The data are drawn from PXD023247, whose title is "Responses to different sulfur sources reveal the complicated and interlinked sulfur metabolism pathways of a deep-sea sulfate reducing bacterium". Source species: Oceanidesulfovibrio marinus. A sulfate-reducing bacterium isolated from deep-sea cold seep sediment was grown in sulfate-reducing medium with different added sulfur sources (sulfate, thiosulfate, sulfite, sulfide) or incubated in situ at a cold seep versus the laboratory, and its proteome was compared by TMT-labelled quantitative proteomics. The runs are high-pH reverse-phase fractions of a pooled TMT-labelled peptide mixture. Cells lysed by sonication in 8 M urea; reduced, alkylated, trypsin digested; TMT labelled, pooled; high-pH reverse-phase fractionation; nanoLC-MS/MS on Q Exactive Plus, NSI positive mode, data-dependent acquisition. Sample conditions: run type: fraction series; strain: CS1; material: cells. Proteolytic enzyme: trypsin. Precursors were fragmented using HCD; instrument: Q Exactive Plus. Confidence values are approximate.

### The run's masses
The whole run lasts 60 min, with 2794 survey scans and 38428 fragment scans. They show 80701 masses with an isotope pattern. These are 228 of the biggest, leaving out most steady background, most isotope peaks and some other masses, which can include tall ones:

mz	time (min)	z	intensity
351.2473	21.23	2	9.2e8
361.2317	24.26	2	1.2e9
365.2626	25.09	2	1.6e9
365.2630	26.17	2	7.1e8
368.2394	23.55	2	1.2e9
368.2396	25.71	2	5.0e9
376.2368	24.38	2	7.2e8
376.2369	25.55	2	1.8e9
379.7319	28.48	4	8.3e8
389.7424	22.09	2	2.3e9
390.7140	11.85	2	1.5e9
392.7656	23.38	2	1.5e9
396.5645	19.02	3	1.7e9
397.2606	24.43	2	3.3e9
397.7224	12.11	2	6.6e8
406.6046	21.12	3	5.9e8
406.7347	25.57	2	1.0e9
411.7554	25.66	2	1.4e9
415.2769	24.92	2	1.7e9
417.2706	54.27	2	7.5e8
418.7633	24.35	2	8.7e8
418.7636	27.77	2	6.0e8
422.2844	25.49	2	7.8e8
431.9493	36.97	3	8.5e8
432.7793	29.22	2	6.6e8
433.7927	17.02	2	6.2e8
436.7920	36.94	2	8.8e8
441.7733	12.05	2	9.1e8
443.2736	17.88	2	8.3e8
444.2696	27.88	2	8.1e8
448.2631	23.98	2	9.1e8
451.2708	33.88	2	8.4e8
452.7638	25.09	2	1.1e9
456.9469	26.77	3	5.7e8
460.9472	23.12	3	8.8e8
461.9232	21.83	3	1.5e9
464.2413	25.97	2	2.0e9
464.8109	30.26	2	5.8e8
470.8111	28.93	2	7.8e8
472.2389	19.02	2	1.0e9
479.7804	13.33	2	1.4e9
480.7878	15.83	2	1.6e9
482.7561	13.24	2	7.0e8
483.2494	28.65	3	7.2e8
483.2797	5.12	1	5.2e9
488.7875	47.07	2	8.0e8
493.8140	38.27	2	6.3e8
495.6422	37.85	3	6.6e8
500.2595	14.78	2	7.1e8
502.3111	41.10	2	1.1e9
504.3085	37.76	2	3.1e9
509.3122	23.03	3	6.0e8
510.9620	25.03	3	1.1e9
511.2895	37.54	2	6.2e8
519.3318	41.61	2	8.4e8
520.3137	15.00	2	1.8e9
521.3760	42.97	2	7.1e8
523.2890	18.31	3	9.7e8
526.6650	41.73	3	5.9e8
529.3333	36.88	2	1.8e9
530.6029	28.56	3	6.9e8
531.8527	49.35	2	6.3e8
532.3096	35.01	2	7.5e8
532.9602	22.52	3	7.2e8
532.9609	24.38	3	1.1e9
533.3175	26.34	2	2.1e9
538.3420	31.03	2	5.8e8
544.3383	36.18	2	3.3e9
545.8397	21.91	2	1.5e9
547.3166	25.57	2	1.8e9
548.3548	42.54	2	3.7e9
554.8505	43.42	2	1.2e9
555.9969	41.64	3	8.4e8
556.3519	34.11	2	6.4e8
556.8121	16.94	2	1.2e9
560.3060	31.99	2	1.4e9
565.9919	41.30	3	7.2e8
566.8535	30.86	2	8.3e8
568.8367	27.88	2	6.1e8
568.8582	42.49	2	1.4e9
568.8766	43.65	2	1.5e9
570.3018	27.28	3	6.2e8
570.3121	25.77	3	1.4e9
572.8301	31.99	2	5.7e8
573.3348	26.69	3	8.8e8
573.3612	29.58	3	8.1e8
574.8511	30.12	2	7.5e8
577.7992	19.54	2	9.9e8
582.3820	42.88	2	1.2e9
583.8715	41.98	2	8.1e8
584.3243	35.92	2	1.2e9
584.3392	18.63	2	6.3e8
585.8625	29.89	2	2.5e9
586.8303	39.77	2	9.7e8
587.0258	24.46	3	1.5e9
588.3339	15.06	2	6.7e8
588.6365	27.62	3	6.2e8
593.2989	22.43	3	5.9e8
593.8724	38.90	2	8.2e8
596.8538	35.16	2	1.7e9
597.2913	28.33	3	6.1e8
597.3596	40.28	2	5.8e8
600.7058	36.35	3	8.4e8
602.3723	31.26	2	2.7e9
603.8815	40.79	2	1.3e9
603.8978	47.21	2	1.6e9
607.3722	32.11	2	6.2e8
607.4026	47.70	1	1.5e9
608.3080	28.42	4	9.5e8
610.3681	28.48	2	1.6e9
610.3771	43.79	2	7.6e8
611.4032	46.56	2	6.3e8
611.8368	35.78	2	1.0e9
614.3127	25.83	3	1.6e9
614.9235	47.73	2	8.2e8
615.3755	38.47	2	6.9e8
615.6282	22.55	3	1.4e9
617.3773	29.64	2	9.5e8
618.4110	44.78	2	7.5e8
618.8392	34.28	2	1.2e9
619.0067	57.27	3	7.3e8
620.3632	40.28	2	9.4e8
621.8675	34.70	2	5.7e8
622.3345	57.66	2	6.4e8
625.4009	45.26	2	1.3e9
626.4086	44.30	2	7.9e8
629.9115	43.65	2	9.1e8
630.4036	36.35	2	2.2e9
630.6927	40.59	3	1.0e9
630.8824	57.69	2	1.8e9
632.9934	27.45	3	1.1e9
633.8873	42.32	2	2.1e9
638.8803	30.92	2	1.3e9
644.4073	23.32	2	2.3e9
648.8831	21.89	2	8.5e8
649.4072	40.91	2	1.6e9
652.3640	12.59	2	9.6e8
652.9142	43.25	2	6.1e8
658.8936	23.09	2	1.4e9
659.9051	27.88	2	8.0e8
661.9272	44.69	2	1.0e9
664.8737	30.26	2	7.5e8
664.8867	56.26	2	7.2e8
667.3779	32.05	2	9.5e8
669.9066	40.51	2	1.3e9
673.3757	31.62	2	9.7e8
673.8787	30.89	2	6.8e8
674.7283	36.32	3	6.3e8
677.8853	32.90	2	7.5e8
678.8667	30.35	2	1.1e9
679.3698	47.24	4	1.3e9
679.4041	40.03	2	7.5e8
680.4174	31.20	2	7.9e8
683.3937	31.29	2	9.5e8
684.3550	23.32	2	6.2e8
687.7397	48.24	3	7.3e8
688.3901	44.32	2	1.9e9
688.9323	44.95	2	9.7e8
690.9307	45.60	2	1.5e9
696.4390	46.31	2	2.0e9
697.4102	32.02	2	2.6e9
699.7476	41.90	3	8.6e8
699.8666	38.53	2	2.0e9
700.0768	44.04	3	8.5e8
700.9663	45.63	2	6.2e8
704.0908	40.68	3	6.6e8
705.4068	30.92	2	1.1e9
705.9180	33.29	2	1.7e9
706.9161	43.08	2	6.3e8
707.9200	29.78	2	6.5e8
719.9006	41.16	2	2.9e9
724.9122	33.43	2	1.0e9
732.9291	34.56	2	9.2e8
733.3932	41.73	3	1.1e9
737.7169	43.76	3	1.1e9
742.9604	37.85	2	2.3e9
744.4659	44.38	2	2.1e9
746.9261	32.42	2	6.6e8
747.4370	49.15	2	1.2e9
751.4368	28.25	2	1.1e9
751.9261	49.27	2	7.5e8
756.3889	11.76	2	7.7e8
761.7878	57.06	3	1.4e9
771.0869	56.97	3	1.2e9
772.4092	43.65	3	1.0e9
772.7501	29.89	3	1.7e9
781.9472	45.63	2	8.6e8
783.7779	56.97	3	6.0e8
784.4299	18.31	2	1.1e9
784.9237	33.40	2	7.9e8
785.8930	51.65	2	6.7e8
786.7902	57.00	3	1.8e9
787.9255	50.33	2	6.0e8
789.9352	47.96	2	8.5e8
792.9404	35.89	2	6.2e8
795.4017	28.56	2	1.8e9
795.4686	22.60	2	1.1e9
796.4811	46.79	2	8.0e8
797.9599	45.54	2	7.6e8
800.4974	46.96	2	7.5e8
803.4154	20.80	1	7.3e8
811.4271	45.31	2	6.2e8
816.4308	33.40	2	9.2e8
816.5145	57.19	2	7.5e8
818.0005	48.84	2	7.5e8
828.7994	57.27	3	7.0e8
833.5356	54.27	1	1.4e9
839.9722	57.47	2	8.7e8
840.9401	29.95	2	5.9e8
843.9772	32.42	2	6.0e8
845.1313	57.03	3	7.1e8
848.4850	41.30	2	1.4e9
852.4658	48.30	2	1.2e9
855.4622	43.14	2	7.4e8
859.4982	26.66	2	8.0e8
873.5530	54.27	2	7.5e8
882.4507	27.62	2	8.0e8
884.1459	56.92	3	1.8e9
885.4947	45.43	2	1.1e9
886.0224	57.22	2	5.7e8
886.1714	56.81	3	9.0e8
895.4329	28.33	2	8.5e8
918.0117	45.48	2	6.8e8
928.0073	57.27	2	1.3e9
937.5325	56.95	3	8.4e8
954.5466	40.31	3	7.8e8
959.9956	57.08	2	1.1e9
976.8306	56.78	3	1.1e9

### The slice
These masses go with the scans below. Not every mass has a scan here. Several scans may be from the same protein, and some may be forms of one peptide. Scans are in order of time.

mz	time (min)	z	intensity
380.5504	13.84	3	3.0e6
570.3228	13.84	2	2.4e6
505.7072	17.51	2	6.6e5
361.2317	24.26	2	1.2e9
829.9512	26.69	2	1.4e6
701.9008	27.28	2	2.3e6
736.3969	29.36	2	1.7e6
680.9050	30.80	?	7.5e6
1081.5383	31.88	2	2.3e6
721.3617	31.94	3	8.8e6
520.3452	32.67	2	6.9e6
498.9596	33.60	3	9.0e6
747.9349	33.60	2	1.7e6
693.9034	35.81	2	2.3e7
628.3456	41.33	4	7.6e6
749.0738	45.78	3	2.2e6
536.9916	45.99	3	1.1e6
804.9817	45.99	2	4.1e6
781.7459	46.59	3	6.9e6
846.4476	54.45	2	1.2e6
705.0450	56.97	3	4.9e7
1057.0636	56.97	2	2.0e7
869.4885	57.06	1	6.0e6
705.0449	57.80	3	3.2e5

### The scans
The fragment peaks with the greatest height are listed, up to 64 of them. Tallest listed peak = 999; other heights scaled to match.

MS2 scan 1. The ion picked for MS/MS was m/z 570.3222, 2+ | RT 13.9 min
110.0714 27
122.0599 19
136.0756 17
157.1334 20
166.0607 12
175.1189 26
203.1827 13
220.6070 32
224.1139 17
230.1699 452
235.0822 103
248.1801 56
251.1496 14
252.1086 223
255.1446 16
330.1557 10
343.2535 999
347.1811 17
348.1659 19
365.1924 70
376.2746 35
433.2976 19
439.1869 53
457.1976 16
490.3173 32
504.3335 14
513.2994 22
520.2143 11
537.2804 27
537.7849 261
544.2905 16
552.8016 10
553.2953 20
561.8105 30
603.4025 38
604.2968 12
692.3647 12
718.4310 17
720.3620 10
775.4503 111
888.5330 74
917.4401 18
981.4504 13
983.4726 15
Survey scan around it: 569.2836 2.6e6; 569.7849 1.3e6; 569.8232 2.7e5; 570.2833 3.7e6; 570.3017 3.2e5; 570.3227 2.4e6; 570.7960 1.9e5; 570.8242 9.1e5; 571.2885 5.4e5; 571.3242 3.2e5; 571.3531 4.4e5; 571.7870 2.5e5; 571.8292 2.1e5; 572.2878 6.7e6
Putative peptide: NHLGDLNK(tmt)
ID confidence: 99%
Runners-up: none found
Assignments:
ion	m/z
immonium H	110.0714
a2	224.1139
whole tag	230.1699
b2-NH3	235.0822
b2	252.1086
b3-H2O	347.1811
b3-NH3	348.1659
b3	365.1924
y1	376.2746
y2	490.3173
y7(2+)	513.2994
b5-NH3	520.2143
parent-NH3(2+)	561.8105
y3	603.4025
y4	718.4310
y5	775.4503
y6	888.5330

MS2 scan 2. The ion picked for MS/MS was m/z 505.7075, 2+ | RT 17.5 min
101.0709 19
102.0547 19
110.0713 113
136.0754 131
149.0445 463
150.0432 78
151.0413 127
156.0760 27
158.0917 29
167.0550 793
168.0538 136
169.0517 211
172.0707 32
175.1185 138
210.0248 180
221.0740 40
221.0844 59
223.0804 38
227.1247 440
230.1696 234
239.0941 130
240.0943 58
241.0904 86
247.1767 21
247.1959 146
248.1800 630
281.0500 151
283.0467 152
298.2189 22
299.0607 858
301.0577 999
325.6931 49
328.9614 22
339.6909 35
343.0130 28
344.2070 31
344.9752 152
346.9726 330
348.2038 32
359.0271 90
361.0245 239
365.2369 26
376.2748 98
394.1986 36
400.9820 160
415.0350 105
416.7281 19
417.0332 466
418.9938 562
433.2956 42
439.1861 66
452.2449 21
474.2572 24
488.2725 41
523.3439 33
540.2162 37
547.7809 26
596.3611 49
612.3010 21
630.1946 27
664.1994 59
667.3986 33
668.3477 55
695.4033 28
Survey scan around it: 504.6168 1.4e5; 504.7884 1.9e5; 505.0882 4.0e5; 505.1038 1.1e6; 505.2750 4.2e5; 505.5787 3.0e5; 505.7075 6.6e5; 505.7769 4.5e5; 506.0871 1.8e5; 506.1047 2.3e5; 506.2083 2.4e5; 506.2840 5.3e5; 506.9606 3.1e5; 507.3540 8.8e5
Putative peptide: no confident match

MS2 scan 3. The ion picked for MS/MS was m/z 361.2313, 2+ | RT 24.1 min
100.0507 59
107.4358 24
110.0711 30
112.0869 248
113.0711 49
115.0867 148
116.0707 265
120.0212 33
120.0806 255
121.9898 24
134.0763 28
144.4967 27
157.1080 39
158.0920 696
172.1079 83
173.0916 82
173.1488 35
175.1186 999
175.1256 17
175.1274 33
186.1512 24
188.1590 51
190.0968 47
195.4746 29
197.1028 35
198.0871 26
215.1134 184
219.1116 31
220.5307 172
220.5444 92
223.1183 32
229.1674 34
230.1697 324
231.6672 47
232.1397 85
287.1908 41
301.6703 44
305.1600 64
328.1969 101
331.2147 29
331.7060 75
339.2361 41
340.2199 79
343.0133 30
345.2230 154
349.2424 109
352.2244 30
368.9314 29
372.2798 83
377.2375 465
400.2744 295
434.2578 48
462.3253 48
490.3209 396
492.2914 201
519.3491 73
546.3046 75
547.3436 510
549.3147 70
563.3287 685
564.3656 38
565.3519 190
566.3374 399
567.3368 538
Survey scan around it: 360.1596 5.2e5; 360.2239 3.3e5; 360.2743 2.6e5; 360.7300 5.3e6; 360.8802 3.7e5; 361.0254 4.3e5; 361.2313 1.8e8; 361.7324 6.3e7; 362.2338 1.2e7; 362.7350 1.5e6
Putative peptide: unknown

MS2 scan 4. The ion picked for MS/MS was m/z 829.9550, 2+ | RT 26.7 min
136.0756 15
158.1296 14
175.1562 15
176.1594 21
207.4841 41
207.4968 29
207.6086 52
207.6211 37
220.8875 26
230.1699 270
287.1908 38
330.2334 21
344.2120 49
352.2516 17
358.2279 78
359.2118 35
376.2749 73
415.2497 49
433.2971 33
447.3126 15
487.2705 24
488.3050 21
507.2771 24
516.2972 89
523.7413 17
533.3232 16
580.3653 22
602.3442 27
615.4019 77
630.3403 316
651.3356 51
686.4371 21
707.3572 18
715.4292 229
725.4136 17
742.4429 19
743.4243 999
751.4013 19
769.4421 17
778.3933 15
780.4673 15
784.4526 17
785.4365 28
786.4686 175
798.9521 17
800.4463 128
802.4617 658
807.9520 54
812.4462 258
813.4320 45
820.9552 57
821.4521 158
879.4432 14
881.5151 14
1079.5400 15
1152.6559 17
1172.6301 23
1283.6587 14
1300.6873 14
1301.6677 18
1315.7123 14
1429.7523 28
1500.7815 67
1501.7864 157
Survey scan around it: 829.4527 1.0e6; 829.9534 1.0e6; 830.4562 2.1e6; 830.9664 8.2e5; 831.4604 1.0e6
Putative peptide: (tmt)-EQGYATAQFGK(tmt) as its M+1 isotope
ID confidence: 90%
Runners-up: none found
Assignments:
ion	m/z
immonium Y	136.0756
whole tag	230.1699
b1	359.2118
y1	376.2749
y2	433.2971
b2	487.2705
a3	516.2972
y3	580.3653
b4	707.3572
b5	778.3933
b6	879.4432

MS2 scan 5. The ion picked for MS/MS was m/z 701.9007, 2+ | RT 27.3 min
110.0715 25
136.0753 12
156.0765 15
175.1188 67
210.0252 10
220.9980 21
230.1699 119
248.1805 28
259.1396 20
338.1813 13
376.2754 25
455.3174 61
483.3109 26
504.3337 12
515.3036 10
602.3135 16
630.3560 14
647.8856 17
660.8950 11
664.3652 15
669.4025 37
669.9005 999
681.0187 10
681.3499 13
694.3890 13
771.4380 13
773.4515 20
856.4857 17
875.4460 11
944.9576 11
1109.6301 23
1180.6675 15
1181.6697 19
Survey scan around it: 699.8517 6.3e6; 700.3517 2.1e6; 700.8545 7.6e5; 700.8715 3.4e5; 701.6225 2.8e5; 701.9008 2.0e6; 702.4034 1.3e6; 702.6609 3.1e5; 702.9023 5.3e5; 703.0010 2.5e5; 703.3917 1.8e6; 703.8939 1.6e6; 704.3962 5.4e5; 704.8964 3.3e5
Putative peptide: (tmt)-PGVM(ox)PSVTITR
ID confidence: 65%
Runners-up: none found
Assignments:
ion	m/z
y1	175.1188
whole tag	230.1699
y2-NH3	259.1396
a3	455.3174
b3	483.3109
b4	630.3560
parent-CH4SO(2+)	669.9005
y7	773.4515
y8-CH4SO	856.4857
b9-H2O	1109.6301

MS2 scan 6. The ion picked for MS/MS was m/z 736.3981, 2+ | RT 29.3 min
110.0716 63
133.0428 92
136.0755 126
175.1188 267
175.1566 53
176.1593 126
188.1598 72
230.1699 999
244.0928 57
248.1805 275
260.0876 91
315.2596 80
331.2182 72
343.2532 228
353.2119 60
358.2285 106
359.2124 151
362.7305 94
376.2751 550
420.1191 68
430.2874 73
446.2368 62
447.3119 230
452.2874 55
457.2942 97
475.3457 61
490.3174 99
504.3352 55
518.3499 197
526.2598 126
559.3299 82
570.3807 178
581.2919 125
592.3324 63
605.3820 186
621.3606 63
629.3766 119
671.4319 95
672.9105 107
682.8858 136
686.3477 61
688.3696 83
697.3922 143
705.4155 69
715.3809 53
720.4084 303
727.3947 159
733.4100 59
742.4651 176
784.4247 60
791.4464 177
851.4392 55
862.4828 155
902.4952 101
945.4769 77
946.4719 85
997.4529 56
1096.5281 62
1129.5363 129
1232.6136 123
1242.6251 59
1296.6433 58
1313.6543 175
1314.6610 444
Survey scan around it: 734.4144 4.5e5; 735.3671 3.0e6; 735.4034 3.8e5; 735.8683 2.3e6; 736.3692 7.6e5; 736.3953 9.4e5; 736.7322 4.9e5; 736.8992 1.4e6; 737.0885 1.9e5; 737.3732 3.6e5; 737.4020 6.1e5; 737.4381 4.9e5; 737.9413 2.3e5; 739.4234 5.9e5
Putative peptide: (tmt)-LSEEYMNK(tmt)
ID confidence: 99%
Runners-up: none found
Assignments:
ion	m/z
immonium Y	136.0755
whole tag	230.1699
a1	315.2596
b1	343.2532
y1	376.2751
b2	430.2874
y2	490.3174
b3	559.3299
y3	621.3606
b4	688.3696
parent-H2O(2+)	727.3947
y4	784.4247
b5	851.4392
b7	1096.5281
y7	1129.5363

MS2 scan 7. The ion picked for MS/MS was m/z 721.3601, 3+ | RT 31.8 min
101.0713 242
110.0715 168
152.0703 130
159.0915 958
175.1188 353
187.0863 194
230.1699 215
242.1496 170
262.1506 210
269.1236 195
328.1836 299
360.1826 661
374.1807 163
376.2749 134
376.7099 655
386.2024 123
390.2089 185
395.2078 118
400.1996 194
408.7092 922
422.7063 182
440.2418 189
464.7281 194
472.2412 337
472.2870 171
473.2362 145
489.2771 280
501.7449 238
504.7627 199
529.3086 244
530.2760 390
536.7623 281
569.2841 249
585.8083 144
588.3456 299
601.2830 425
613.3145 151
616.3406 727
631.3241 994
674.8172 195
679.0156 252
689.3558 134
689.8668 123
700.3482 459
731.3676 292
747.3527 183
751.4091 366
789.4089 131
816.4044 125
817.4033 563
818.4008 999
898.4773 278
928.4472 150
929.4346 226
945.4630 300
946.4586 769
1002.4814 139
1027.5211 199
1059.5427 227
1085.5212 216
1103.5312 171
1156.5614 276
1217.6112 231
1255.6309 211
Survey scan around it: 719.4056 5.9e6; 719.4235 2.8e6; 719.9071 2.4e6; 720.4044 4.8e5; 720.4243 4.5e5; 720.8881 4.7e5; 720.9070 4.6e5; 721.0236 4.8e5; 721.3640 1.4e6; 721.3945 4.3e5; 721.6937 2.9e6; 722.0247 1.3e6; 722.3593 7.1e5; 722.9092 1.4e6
Putative peptide: (tmt)-QGDTWQGTLQSDSGPLSR
ID confidence: 99%
Runners-up: none found
Assignments:
ion	m/z
immonium Q	101.0713
immonium W	159.0915
y1	175.1188
whole tag	230.1699
internal LQ	242.1496
y2	262.1506
y9-H2O(2+)	464.7281
y4	472.2870
y5	529.3086
b3	530.2760
b4-H2O	613.3145
y6	616.3406
b4	631.3241
y7	731.3676
a5	789.4089
b5	817.4033
y8	818.4008
y9-NH3	929.4346
b6	945.4630
y9	946.4586
b7	1002.4814
y10	1059.5427
b8-H2O	1085.5212
b8	1103.5312
y12	1217.6112

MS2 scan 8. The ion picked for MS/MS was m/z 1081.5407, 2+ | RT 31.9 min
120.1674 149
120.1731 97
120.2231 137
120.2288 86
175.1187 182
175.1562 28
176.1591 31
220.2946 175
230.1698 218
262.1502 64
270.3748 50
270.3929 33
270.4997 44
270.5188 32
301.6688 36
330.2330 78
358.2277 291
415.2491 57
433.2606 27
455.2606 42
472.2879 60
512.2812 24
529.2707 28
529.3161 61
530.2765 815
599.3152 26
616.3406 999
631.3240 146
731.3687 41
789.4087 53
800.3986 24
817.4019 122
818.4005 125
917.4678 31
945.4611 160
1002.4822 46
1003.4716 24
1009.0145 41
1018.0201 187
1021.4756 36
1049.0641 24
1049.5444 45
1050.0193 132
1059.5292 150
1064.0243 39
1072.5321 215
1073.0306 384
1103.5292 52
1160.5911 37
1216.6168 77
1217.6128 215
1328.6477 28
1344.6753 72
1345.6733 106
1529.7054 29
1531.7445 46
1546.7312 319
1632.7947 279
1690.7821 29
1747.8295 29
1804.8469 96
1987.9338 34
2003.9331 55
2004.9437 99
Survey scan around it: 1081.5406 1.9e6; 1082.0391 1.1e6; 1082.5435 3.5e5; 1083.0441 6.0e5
The same neutral mass as scan 7, in a different charge state and at about the same time. The peaks in common include that scan's b8, y1, y2, y4, y6, y7, y8 and y12.
Putative peptide: (tmt)-QGDTWQGTLQSDSGPLSR
ID confidence: 99%
Runners-up: none found
Assignments:
ion	m/z
y1	175.1187
whole tag	230.1698
y2	262.1502
a1	330.2330
b1	358.2277
b2	415.2491
y4-NH3	455.2606
y4	472.2879
y5-NH3	512.2812
b3	530.2765
y6-NH3	599.3152
y6	616.3406
b4	631.3240
y7	731.3687
a5	789.4087
b5	817.4019
y8	818.4005
a6	917.4678
b6	945.4611
b7	1002.4822
parent-H2O(2+)	1072.5321
parent-NH3(2+)	1073.0306
b8	1103.5292
y11	1160.5911
b9	1216.6168
y12	1217.6128
y13-NH3	1328.6477
b10	1344.6753
y13	1345.6733
b12-NH3	1529.7054
y14	1531.7445
b12	1546.7312
y15	1632.7947
b14	1690.7821
y16	1747.8295
y17	1804.8469
b17	1987.9338

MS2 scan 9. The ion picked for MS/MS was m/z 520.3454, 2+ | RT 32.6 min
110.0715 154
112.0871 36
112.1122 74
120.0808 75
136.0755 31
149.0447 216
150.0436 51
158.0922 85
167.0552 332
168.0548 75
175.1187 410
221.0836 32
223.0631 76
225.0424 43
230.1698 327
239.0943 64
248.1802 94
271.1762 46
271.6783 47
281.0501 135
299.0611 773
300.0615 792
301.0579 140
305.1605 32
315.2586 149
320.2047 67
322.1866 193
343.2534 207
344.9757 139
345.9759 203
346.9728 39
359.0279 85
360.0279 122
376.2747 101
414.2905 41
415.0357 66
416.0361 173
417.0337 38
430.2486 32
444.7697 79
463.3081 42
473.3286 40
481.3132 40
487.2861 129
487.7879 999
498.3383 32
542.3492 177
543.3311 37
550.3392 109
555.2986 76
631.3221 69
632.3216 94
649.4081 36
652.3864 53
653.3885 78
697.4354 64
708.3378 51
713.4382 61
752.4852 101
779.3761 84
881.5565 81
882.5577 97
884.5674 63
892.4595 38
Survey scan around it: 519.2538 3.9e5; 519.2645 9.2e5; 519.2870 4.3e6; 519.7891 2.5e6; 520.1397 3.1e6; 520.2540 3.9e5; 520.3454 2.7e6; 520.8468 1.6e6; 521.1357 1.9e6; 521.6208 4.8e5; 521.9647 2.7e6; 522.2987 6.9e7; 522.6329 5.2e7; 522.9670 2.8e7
Putative peptide: (tmt)-LAQPLIR
ID confidence: 60%
Runners-up: none found
Assignments:
ion	m/z
immonium R-NH3	112.0871
y1-NH3	158.0922
y1	175.1187
whole tag	230.1698
y2-NH3	271.1762
a1	315.2586
b1	343.2534
b2	414.2905
y4-NH3	481.3132
y4	498.3383
b3	542.3492
y6	697.4354
b5	752.4852

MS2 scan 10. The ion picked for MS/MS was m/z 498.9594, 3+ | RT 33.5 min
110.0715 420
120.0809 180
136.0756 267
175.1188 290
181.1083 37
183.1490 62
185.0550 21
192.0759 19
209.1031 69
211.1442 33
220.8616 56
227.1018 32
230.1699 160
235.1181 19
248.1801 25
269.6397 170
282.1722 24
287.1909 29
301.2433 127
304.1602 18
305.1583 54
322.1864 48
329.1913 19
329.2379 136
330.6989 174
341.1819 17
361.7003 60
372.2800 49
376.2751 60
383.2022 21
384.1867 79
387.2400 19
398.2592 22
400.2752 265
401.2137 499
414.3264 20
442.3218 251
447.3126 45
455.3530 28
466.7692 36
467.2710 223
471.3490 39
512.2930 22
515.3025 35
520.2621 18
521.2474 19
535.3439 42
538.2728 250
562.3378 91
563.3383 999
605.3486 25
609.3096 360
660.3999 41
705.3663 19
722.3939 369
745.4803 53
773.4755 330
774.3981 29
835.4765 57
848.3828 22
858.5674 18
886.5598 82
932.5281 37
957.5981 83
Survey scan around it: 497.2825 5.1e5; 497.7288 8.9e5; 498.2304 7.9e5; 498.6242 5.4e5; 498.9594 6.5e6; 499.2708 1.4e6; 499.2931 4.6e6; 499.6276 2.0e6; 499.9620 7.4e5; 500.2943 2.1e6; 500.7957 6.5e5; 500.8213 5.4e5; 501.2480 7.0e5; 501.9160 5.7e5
Putative peptide: (tmt)-GIYPILAHPER
ID confidence: 99%
Runners-up: none found
Assignments:
ion	m/z
immonium H	110.0715
immonium Y	136.0756
y1	175.1188
internal AH-CO	181.1083
internal PI-CO	183.1490
internal AH	209.1031
internal PI	211.1442
internal PE	227.1018
whole tag	230.1699
internal HP	235.1181
y4(2+)	269.6397
b1	287.1909
y2	304.1602
y5(2+)	305.1583
internal LAH	322.1864
y6(2+)	361.7003
a2	372.2800
y3-H2O	383.2022
y3-NH3	384.1867
b2	400.2752
y3	401.2137
y8(2+)	466.7692
y4-H2O	520.2621
y4-NH3	521.2474
a3	535.3439
y4	538.2728
b3	563.3383
y5	609.3096
y6-NH3	705.3663
y6	722.3939
a5	745.4803
b5	773.4755
y7	835.4765
a6	858.5674
b6	886.5598
y8	932.5281
b7	957.5981

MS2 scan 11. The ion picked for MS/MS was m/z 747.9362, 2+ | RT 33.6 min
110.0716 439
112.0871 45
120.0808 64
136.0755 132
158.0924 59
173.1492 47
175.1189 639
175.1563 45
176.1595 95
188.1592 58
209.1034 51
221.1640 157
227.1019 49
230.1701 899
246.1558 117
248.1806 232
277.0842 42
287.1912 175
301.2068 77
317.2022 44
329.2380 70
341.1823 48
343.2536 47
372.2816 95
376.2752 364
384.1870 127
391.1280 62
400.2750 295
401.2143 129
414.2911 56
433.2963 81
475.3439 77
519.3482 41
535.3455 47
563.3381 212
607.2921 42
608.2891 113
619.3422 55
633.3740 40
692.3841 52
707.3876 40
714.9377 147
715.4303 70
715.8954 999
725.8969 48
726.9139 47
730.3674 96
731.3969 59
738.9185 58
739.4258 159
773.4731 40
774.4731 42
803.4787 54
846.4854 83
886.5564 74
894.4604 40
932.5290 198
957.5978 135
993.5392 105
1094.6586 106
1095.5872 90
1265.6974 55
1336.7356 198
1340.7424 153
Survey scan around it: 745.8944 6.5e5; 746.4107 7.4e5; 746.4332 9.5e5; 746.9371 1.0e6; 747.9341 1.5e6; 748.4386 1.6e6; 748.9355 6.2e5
The same neutral mass as scan 10, at another charge and at about the same time. The peaks in common include scan 10's b2, b3, b5, b6, b7, y1, y3 and y8.
Putative peptide: (tmt)-GIYPILAHPER
ID confidence: 99%
Runners-up: none found
Assignments:
ion	m/z
immonium H	110.0716
immonium R-NH3	112.0871
immonium Y	136.0755
y1-NH3	158.0924
y1	175.1189
whole tag	230.1701
b1	287.1912
a2	372.2816
y3-NH3	384.1870
b2	400.2750
y3	401.2143
a3	535.3455
b3	563.3381
parent-NH3(2+)	739.4258
b5	773.4731
b6	886.5564
y8	932.5290
b7	957.5978
b8	1094.6586
y9	1095.5872

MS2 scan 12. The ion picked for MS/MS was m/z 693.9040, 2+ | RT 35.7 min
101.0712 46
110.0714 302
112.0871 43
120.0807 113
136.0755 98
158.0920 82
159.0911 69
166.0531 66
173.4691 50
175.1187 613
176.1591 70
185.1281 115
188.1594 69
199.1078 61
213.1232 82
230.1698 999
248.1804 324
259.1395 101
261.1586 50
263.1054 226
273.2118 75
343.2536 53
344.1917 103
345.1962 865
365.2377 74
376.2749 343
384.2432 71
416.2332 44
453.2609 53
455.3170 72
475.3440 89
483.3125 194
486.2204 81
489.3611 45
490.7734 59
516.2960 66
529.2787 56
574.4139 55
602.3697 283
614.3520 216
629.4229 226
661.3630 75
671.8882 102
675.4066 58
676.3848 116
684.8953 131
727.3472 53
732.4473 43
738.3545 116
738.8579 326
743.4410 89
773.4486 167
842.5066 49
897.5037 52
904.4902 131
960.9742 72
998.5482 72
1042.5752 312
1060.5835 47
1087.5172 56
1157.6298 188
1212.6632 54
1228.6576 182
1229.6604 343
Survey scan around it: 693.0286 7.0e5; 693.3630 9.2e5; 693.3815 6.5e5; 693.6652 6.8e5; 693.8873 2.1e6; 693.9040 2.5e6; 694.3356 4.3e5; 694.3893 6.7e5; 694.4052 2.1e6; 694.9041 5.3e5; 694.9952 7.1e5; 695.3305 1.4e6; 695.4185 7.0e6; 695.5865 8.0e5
Putative peptide: (tmt)-PGVMPSVTITR
ID confidence: 99%
Runners-up: none found
Assignments:
ion	m/z
immonium R-NH3	112.0871
y1-NH3	158.0920
y1	175.1187
whole tag	230.1698
y2-NH3	259.1395
b2	384.2432
a3	455.3170
b3	483.3125
b4	614.3520
parent-H2O(2+)	684.8953
y7	773.4486
b7	897.5037
y8	904.4902
b8	998.5482
y10-H2O	1042.5752
y10	1060.5835

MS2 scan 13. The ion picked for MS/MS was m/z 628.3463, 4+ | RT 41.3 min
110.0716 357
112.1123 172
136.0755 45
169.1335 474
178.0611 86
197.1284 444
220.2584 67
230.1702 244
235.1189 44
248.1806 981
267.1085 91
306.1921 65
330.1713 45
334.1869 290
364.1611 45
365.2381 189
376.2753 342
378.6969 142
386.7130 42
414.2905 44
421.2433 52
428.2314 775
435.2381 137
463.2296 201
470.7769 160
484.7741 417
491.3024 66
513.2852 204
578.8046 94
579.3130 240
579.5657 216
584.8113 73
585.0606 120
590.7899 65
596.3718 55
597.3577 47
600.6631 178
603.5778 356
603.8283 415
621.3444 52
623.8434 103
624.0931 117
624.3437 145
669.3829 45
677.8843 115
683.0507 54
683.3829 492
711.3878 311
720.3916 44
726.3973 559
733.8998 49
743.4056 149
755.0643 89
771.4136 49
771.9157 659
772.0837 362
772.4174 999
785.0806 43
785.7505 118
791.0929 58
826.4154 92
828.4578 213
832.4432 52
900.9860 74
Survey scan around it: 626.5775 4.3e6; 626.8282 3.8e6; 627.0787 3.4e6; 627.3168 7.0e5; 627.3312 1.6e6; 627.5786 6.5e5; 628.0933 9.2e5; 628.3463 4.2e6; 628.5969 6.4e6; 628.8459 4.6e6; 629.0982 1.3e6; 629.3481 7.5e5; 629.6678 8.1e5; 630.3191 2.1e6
Putative peptide: no confident match

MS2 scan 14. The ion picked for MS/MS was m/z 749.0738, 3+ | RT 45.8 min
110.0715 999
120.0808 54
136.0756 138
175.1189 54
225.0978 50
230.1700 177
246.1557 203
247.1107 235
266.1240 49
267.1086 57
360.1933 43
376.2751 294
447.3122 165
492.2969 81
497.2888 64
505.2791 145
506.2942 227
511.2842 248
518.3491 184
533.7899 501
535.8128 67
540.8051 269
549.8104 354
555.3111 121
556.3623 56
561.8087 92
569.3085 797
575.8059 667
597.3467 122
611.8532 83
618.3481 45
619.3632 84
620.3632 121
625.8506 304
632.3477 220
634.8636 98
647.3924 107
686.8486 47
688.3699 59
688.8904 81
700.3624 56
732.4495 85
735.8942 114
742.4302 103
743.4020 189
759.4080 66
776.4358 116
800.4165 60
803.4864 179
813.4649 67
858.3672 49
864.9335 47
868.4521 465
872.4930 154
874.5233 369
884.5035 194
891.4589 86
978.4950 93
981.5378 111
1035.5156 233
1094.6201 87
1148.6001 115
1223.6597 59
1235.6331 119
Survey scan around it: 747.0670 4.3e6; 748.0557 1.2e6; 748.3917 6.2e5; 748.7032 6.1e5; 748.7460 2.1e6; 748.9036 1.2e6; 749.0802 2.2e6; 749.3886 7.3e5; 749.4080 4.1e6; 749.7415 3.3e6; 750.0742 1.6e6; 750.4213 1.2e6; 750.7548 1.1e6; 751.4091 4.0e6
Putative peptide: (tmt)-NAVIDAAHEILPAPIEDAR as its M+1 isotope
ID confidence: 90%
Runners-up: none found
Assignments:
ion	m/z
immonium H	110.0715
y1	175.1189
whole tag	230.1700
y2	246.1557
b3-NH3	497.2888
b8(2+)	511.2842
b9(2+)	575.8059
b10(2+)	632.3477
b11(2+)	688.8904
y6	700.3624
b5	742.4302
y15-H2O(2+)	800.4165
b6	813.4649
y8	868.4521
b7	884.5035
y9	981.5378
y10	1094.6201
y11	1223.6597

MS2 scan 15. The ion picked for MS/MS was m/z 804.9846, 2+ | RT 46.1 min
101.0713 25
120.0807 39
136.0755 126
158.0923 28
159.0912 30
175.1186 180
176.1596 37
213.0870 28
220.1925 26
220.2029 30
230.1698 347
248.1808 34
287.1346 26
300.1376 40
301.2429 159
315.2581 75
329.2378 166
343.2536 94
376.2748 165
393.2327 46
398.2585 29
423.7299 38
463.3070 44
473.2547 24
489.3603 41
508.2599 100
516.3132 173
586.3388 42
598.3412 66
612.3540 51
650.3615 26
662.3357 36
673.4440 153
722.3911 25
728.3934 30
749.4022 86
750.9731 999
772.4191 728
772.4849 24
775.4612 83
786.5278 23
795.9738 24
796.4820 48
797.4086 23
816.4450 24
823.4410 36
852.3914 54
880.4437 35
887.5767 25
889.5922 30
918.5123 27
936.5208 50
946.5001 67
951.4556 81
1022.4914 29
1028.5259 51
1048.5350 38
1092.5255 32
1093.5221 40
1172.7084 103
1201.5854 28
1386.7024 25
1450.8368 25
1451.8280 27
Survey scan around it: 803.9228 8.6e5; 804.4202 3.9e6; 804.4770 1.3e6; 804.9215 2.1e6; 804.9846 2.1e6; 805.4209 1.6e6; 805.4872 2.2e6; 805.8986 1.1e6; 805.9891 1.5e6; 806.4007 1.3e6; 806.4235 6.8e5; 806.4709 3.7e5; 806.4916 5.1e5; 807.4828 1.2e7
Putative peptide: (tmt)-YDLTTLPISK(tmt)
ID confidence: 99%
Runners-up: none found
Assignments:
ion	m/z
immonium Y	136.0755
whole tag	230.1698
y1	376.2748
b1	393.2327
y2	463.3070
b2	508.2599
y4	673.4440
b4	722.3911
y5	786.5278
parent-H2O(2+)	795.9738
b5	823.4410
y6	887.5767
b6-H2O	918.5123
b6	936.5208

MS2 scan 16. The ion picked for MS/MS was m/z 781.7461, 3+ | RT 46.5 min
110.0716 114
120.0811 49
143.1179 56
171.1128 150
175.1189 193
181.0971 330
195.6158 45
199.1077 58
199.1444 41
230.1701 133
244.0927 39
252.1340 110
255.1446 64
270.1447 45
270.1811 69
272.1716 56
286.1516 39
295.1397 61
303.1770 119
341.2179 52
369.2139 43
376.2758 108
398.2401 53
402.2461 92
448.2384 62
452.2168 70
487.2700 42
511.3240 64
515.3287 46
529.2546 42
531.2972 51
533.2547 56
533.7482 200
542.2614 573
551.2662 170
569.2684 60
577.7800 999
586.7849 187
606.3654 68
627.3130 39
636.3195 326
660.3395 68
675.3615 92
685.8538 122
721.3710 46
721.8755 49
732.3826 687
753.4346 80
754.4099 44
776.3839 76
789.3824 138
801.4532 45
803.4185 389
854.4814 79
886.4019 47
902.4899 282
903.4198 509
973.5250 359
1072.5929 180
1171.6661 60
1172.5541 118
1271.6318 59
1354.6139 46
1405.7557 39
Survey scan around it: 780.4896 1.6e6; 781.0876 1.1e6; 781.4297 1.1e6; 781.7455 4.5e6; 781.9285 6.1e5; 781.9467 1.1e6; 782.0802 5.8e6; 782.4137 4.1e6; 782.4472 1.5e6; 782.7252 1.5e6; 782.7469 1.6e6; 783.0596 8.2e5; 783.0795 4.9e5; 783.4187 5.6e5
Putative peptide: (tmt)-TAEEENPTAVVAVAGC(cam)LVQR
ID confidence: 99%
Runners-up: none found
Assignments:
ion	m/z
internal AV-CO	143.1179
internal AV	171.1128
y1	175.1189
internal PT-H2O	181.0971
internal PT	199.1077
internal VV	199.1444
whole tag	230.1701
internal EN	244.0927
internal PTA-H2O	252.1340
internal PTA	270.1447
internal AVV	270.1811
y2-NH3	286.1516
y2	303.1770
internal LVQ	341.2179
internal PTAV	369.2139
y3	402.2461
y9(2+)	487.2700
y4	515.3287
b3	531.2972
b4	660.3395
y5	675.3615
y6	732.3826
b5	789.3824
y7	803.4185
b6-NH3	886.4019
y8	902.4899
b6	903.4198
y9	973.5250
y10	1072.5929
y11	1171.6661
b9	1172.5541
b10	1271.6318

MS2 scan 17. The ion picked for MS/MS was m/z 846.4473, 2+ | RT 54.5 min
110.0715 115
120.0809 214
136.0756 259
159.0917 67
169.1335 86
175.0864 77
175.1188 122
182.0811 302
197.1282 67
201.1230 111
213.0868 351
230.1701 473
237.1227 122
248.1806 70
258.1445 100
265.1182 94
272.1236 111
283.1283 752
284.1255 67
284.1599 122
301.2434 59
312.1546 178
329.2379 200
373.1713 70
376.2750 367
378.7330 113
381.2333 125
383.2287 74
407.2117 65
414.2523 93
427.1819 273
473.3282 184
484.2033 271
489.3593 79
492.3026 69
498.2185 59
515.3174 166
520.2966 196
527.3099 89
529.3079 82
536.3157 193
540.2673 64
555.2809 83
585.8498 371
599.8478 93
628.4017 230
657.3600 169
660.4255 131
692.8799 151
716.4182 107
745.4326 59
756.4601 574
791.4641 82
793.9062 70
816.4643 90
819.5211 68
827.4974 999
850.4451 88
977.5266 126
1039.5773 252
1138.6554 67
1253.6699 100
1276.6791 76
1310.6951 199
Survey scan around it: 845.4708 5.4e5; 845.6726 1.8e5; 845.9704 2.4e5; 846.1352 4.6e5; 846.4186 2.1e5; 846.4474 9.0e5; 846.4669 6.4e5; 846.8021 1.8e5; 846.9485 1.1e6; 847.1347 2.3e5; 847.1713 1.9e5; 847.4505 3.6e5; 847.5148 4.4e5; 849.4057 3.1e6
Putative peptide: (tmt)-VWLQAPDVDGVTY
ID confidence: 99%
Runners-up: none found
Assignments:
ion	m/z
immonium Y	136.0756
immonium W	159.0917
y1	182.0811
whole tag	230.1701
internal GVT	258.1445
y2-H2O	265.1182
internal VDG	272.1236
y2	283.1283
internal APD	284.1255
a1	301.2434
internal PDV	312.1546
b1	329.2379
internal DGVT	373.1713
internal PDVD	427.1819
internal PDVDG	484.2033
b2	515.3174
b3	628.4017
b4	756.4601
b5	827.4974
b7	1039.5773
b8	1138.6554
b9	1253.6699
b10	1310.6951

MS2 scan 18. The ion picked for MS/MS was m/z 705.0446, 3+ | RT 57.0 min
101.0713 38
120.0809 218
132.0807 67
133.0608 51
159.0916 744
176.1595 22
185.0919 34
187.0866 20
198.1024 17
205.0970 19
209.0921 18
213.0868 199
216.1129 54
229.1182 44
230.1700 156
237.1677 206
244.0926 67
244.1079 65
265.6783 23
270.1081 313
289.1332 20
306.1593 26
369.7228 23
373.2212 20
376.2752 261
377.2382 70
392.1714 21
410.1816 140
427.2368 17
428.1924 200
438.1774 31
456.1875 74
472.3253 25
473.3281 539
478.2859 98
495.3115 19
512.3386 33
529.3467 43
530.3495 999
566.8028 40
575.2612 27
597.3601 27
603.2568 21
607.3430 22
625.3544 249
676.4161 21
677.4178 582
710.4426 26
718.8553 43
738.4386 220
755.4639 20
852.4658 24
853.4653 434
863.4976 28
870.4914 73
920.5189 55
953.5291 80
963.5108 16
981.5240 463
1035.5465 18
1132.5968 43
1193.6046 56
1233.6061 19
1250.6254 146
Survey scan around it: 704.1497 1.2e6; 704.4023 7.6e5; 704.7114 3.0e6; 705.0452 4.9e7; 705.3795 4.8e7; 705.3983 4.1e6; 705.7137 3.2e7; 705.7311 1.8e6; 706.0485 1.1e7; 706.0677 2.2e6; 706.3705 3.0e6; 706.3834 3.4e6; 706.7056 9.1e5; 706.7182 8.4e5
Putative peptide: (tmt)-FTFLDQPDGWFGPK(tmt)
ID confidence: 99%
Runners-up: none found
Assignments:
ion	m/z
immonium Q	101.0713
immonium F	120.0809
immonium W	159.0916
internal PD-CO	185.0919
internal FG	205.0970
internal PD	213.0868
internal GW-CO	216.1129
internal LD	229.1182
whole tag	230.1700
y2(2+)	237.1677
internal DQ	244.0926
internal GW	244.1079
y3(2+)	265.6783
internal PDG	270.1081
y1	376.2752
b1	377.2382
internal PDGW	456.1875
y2	473.3281
b2	478.2859
y3-H2O	512.3386
y3	530.3495
y8(2+)	566.8028
a3	597.3601
internal PDGWF	603.2568
b3-H2O	607.3430
b3	625.3544
y4	677.4178
a4	710.4426
b4	738.4386
b5	853.4653
y5	863.4976
y6	920.5189
a6	953.5291
b6-H2O	963.5108
b6	981.5240
y7	1035.5465
y8	1132.5968
b8	1193.6046
b9-NH3	1233.6061
b9	1250.6254

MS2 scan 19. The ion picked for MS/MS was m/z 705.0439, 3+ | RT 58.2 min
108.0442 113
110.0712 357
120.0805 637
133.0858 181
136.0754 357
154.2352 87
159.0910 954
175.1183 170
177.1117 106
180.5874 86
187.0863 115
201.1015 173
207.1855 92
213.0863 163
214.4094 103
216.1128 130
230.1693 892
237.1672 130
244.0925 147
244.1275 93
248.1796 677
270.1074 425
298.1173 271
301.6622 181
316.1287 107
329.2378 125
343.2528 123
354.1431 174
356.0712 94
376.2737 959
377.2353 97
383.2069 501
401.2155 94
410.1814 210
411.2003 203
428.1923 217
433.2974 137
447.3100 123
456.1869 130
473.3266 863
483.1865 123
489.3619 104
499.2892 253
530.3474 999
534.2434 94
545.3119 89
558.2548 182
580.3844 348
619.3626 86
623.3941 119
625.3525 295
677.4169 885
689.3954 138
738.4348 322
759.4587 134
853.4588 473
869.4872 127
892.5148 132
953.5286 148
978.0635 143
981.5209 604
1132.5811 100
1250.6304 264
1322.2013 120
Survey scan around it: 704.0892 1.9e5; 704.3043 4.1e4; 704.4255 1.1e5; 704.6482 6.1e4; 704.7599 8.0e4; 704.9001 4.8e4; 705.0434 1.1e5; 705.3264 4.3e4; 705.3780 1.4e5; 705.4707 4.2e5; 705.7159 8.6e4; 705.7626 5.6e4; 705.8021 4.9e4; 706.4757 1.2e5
The same precursor as scan 18. Shared peaks include that scan's b5, b6, b9, y1, y2, y2(2+), y3 and y4.
Putative peptide: (tmt)-FTFLDQPDGWFGPK(tmt)
ID confidence: 99%
Runners-up: none found
Assignments:
ion	m/z
immonium F	120.0805
immonium W	159.0910
internal PD	213.0863
whole tag	230.1693
y2(2+)	237.1672
internal DQ	244.0925
internal PDG	270.1074
y1	376.2737
b1	377.2353
internal PDGW	456.1869
y2	473.3266
y3	530.3474
b3	625.3525
y4	677.4169
b4	738.4348
b5	853.4588
a6	953.5286
b6	981.5209
b9	1250.6304

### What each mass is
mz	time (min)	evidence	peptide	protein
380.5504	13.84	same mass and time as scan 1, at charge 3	NHLGDLNK(tmt)	Arylsulfatase (A0ABX6NDT6)
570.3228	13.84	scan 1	NHLGDLNK(tmt)	Arylsulfatase (A0ABX6NDT6)
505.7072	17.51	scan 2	not assigned	-
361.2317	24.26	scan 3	not assigned	-
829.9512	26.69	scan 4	(tmt)-EQGYATAQFGK(tmt) as its M+1 isotope	Arylsulfatase (A0ABX6NDT6)
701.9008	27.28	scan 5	(tmt)-PGVM(ox)PSVTITR (uncertain)	DUF2066 domain-containing protein (A0ABX6NC03), if the peptide is right
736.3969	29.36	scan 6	(tmt)-LSEEYMNK(tmt)	Arylsulfatase (A0ABX6NDT6)
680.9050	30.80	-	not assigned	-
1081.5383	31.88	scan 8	(tmt)-QGDTWQGTLQSDSGPLSR	DUF2066 domain-containing protein (A0ABX6NC03)
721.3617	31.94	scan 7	(tmt)-QGDTWQGTLQSDSGPLSR	DUF2066 domain-containing protein (A0ABX6NC03)
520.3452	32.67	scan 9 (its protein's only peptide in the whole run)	(tmt)-LAQPLIR (uncertain)	Nucleoside recognition protein (A0A6P1ZLH6), if the peptide is right (rests on one peptide)
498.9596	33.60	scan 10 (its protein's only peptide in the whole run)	(tmt)-GIYPILAHPER	protein-tyrosine-phosphatase (A0ABX6NKJ1) (rests on one peptide)
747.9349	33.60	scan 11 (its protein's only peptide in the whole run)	(tmt)-GIYPILAHPER	protein-tyrosine-phosphatase (A0ABX6NKJ1) (rests on one peptide)
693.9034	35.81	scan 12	(tmt)-PGVMPSVTITR	DUF2066 domain-containing protein (A0ABX6NC03)
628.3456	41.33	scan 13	not assigned	-
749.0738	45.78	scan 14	(tmt)-NAVIDAAHEILPAPIEDAR as its M+1 isotope	DUF2066 domain-containing protein (A0ABX6NC03)
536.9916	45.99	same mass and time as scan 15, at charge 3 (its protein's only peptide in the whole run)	(tmt)-YDLTTLPISK(tmt)	MATE family efflux transporter (A0ABX6NE82) (rests on one peptide)
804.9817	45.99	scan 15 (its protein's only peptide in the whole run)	(tmt)-YDLTTLPISK(tmt)	MATE family efflux transporter (A0ABX6NE82) (rests on one peptide)
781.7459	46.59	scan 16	(tmt)-TAEEENPTAVVAVAGC(cam)LVQR	rimO
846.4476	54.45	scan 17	(tmt)-VWLQAPDVDGVTY	rimO
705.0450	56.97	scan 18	(tmt)-FTFLDQPDGWFGPK(tmt)	Arylsulfatase (A0ABX6NDT6)
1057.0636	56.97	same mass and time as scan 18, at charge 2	(tmt)-FTFLDQPDGWFGPK(tmt)	Arylsulfatase (A0ABX6NDT6)
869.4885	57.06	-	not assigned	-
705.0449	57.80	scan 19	(tmt)-FTFLDQPDGWFGPK(tmt)	Arylsulfatase (A0ABX6NDT6)

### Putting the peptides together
- Scans 1, 4, 6, 18 and 19: 4 peptides of Arylsulfatase (E8L03_07195, A0ABX6NDT6). These scans cover residues 122-140, 265-272 and 442-455 of its 544 residues.
- Scans 7, 8, 12 and 14: 3 peptides of DUF2066 domain-containing protein (E8L03_02595, A0ABX6NC03). These scans cover residues 62-80 and 172-200 of its 446 residues. Scan 5 may belong here too.
- Scans 16 and 17: 2 peptides of Ribosomal protein uS12 methylthiotransferase RimO (rimO, A0A6P1ZP16). These scans cover residues 69-88 and 424-436 of its 464 residues.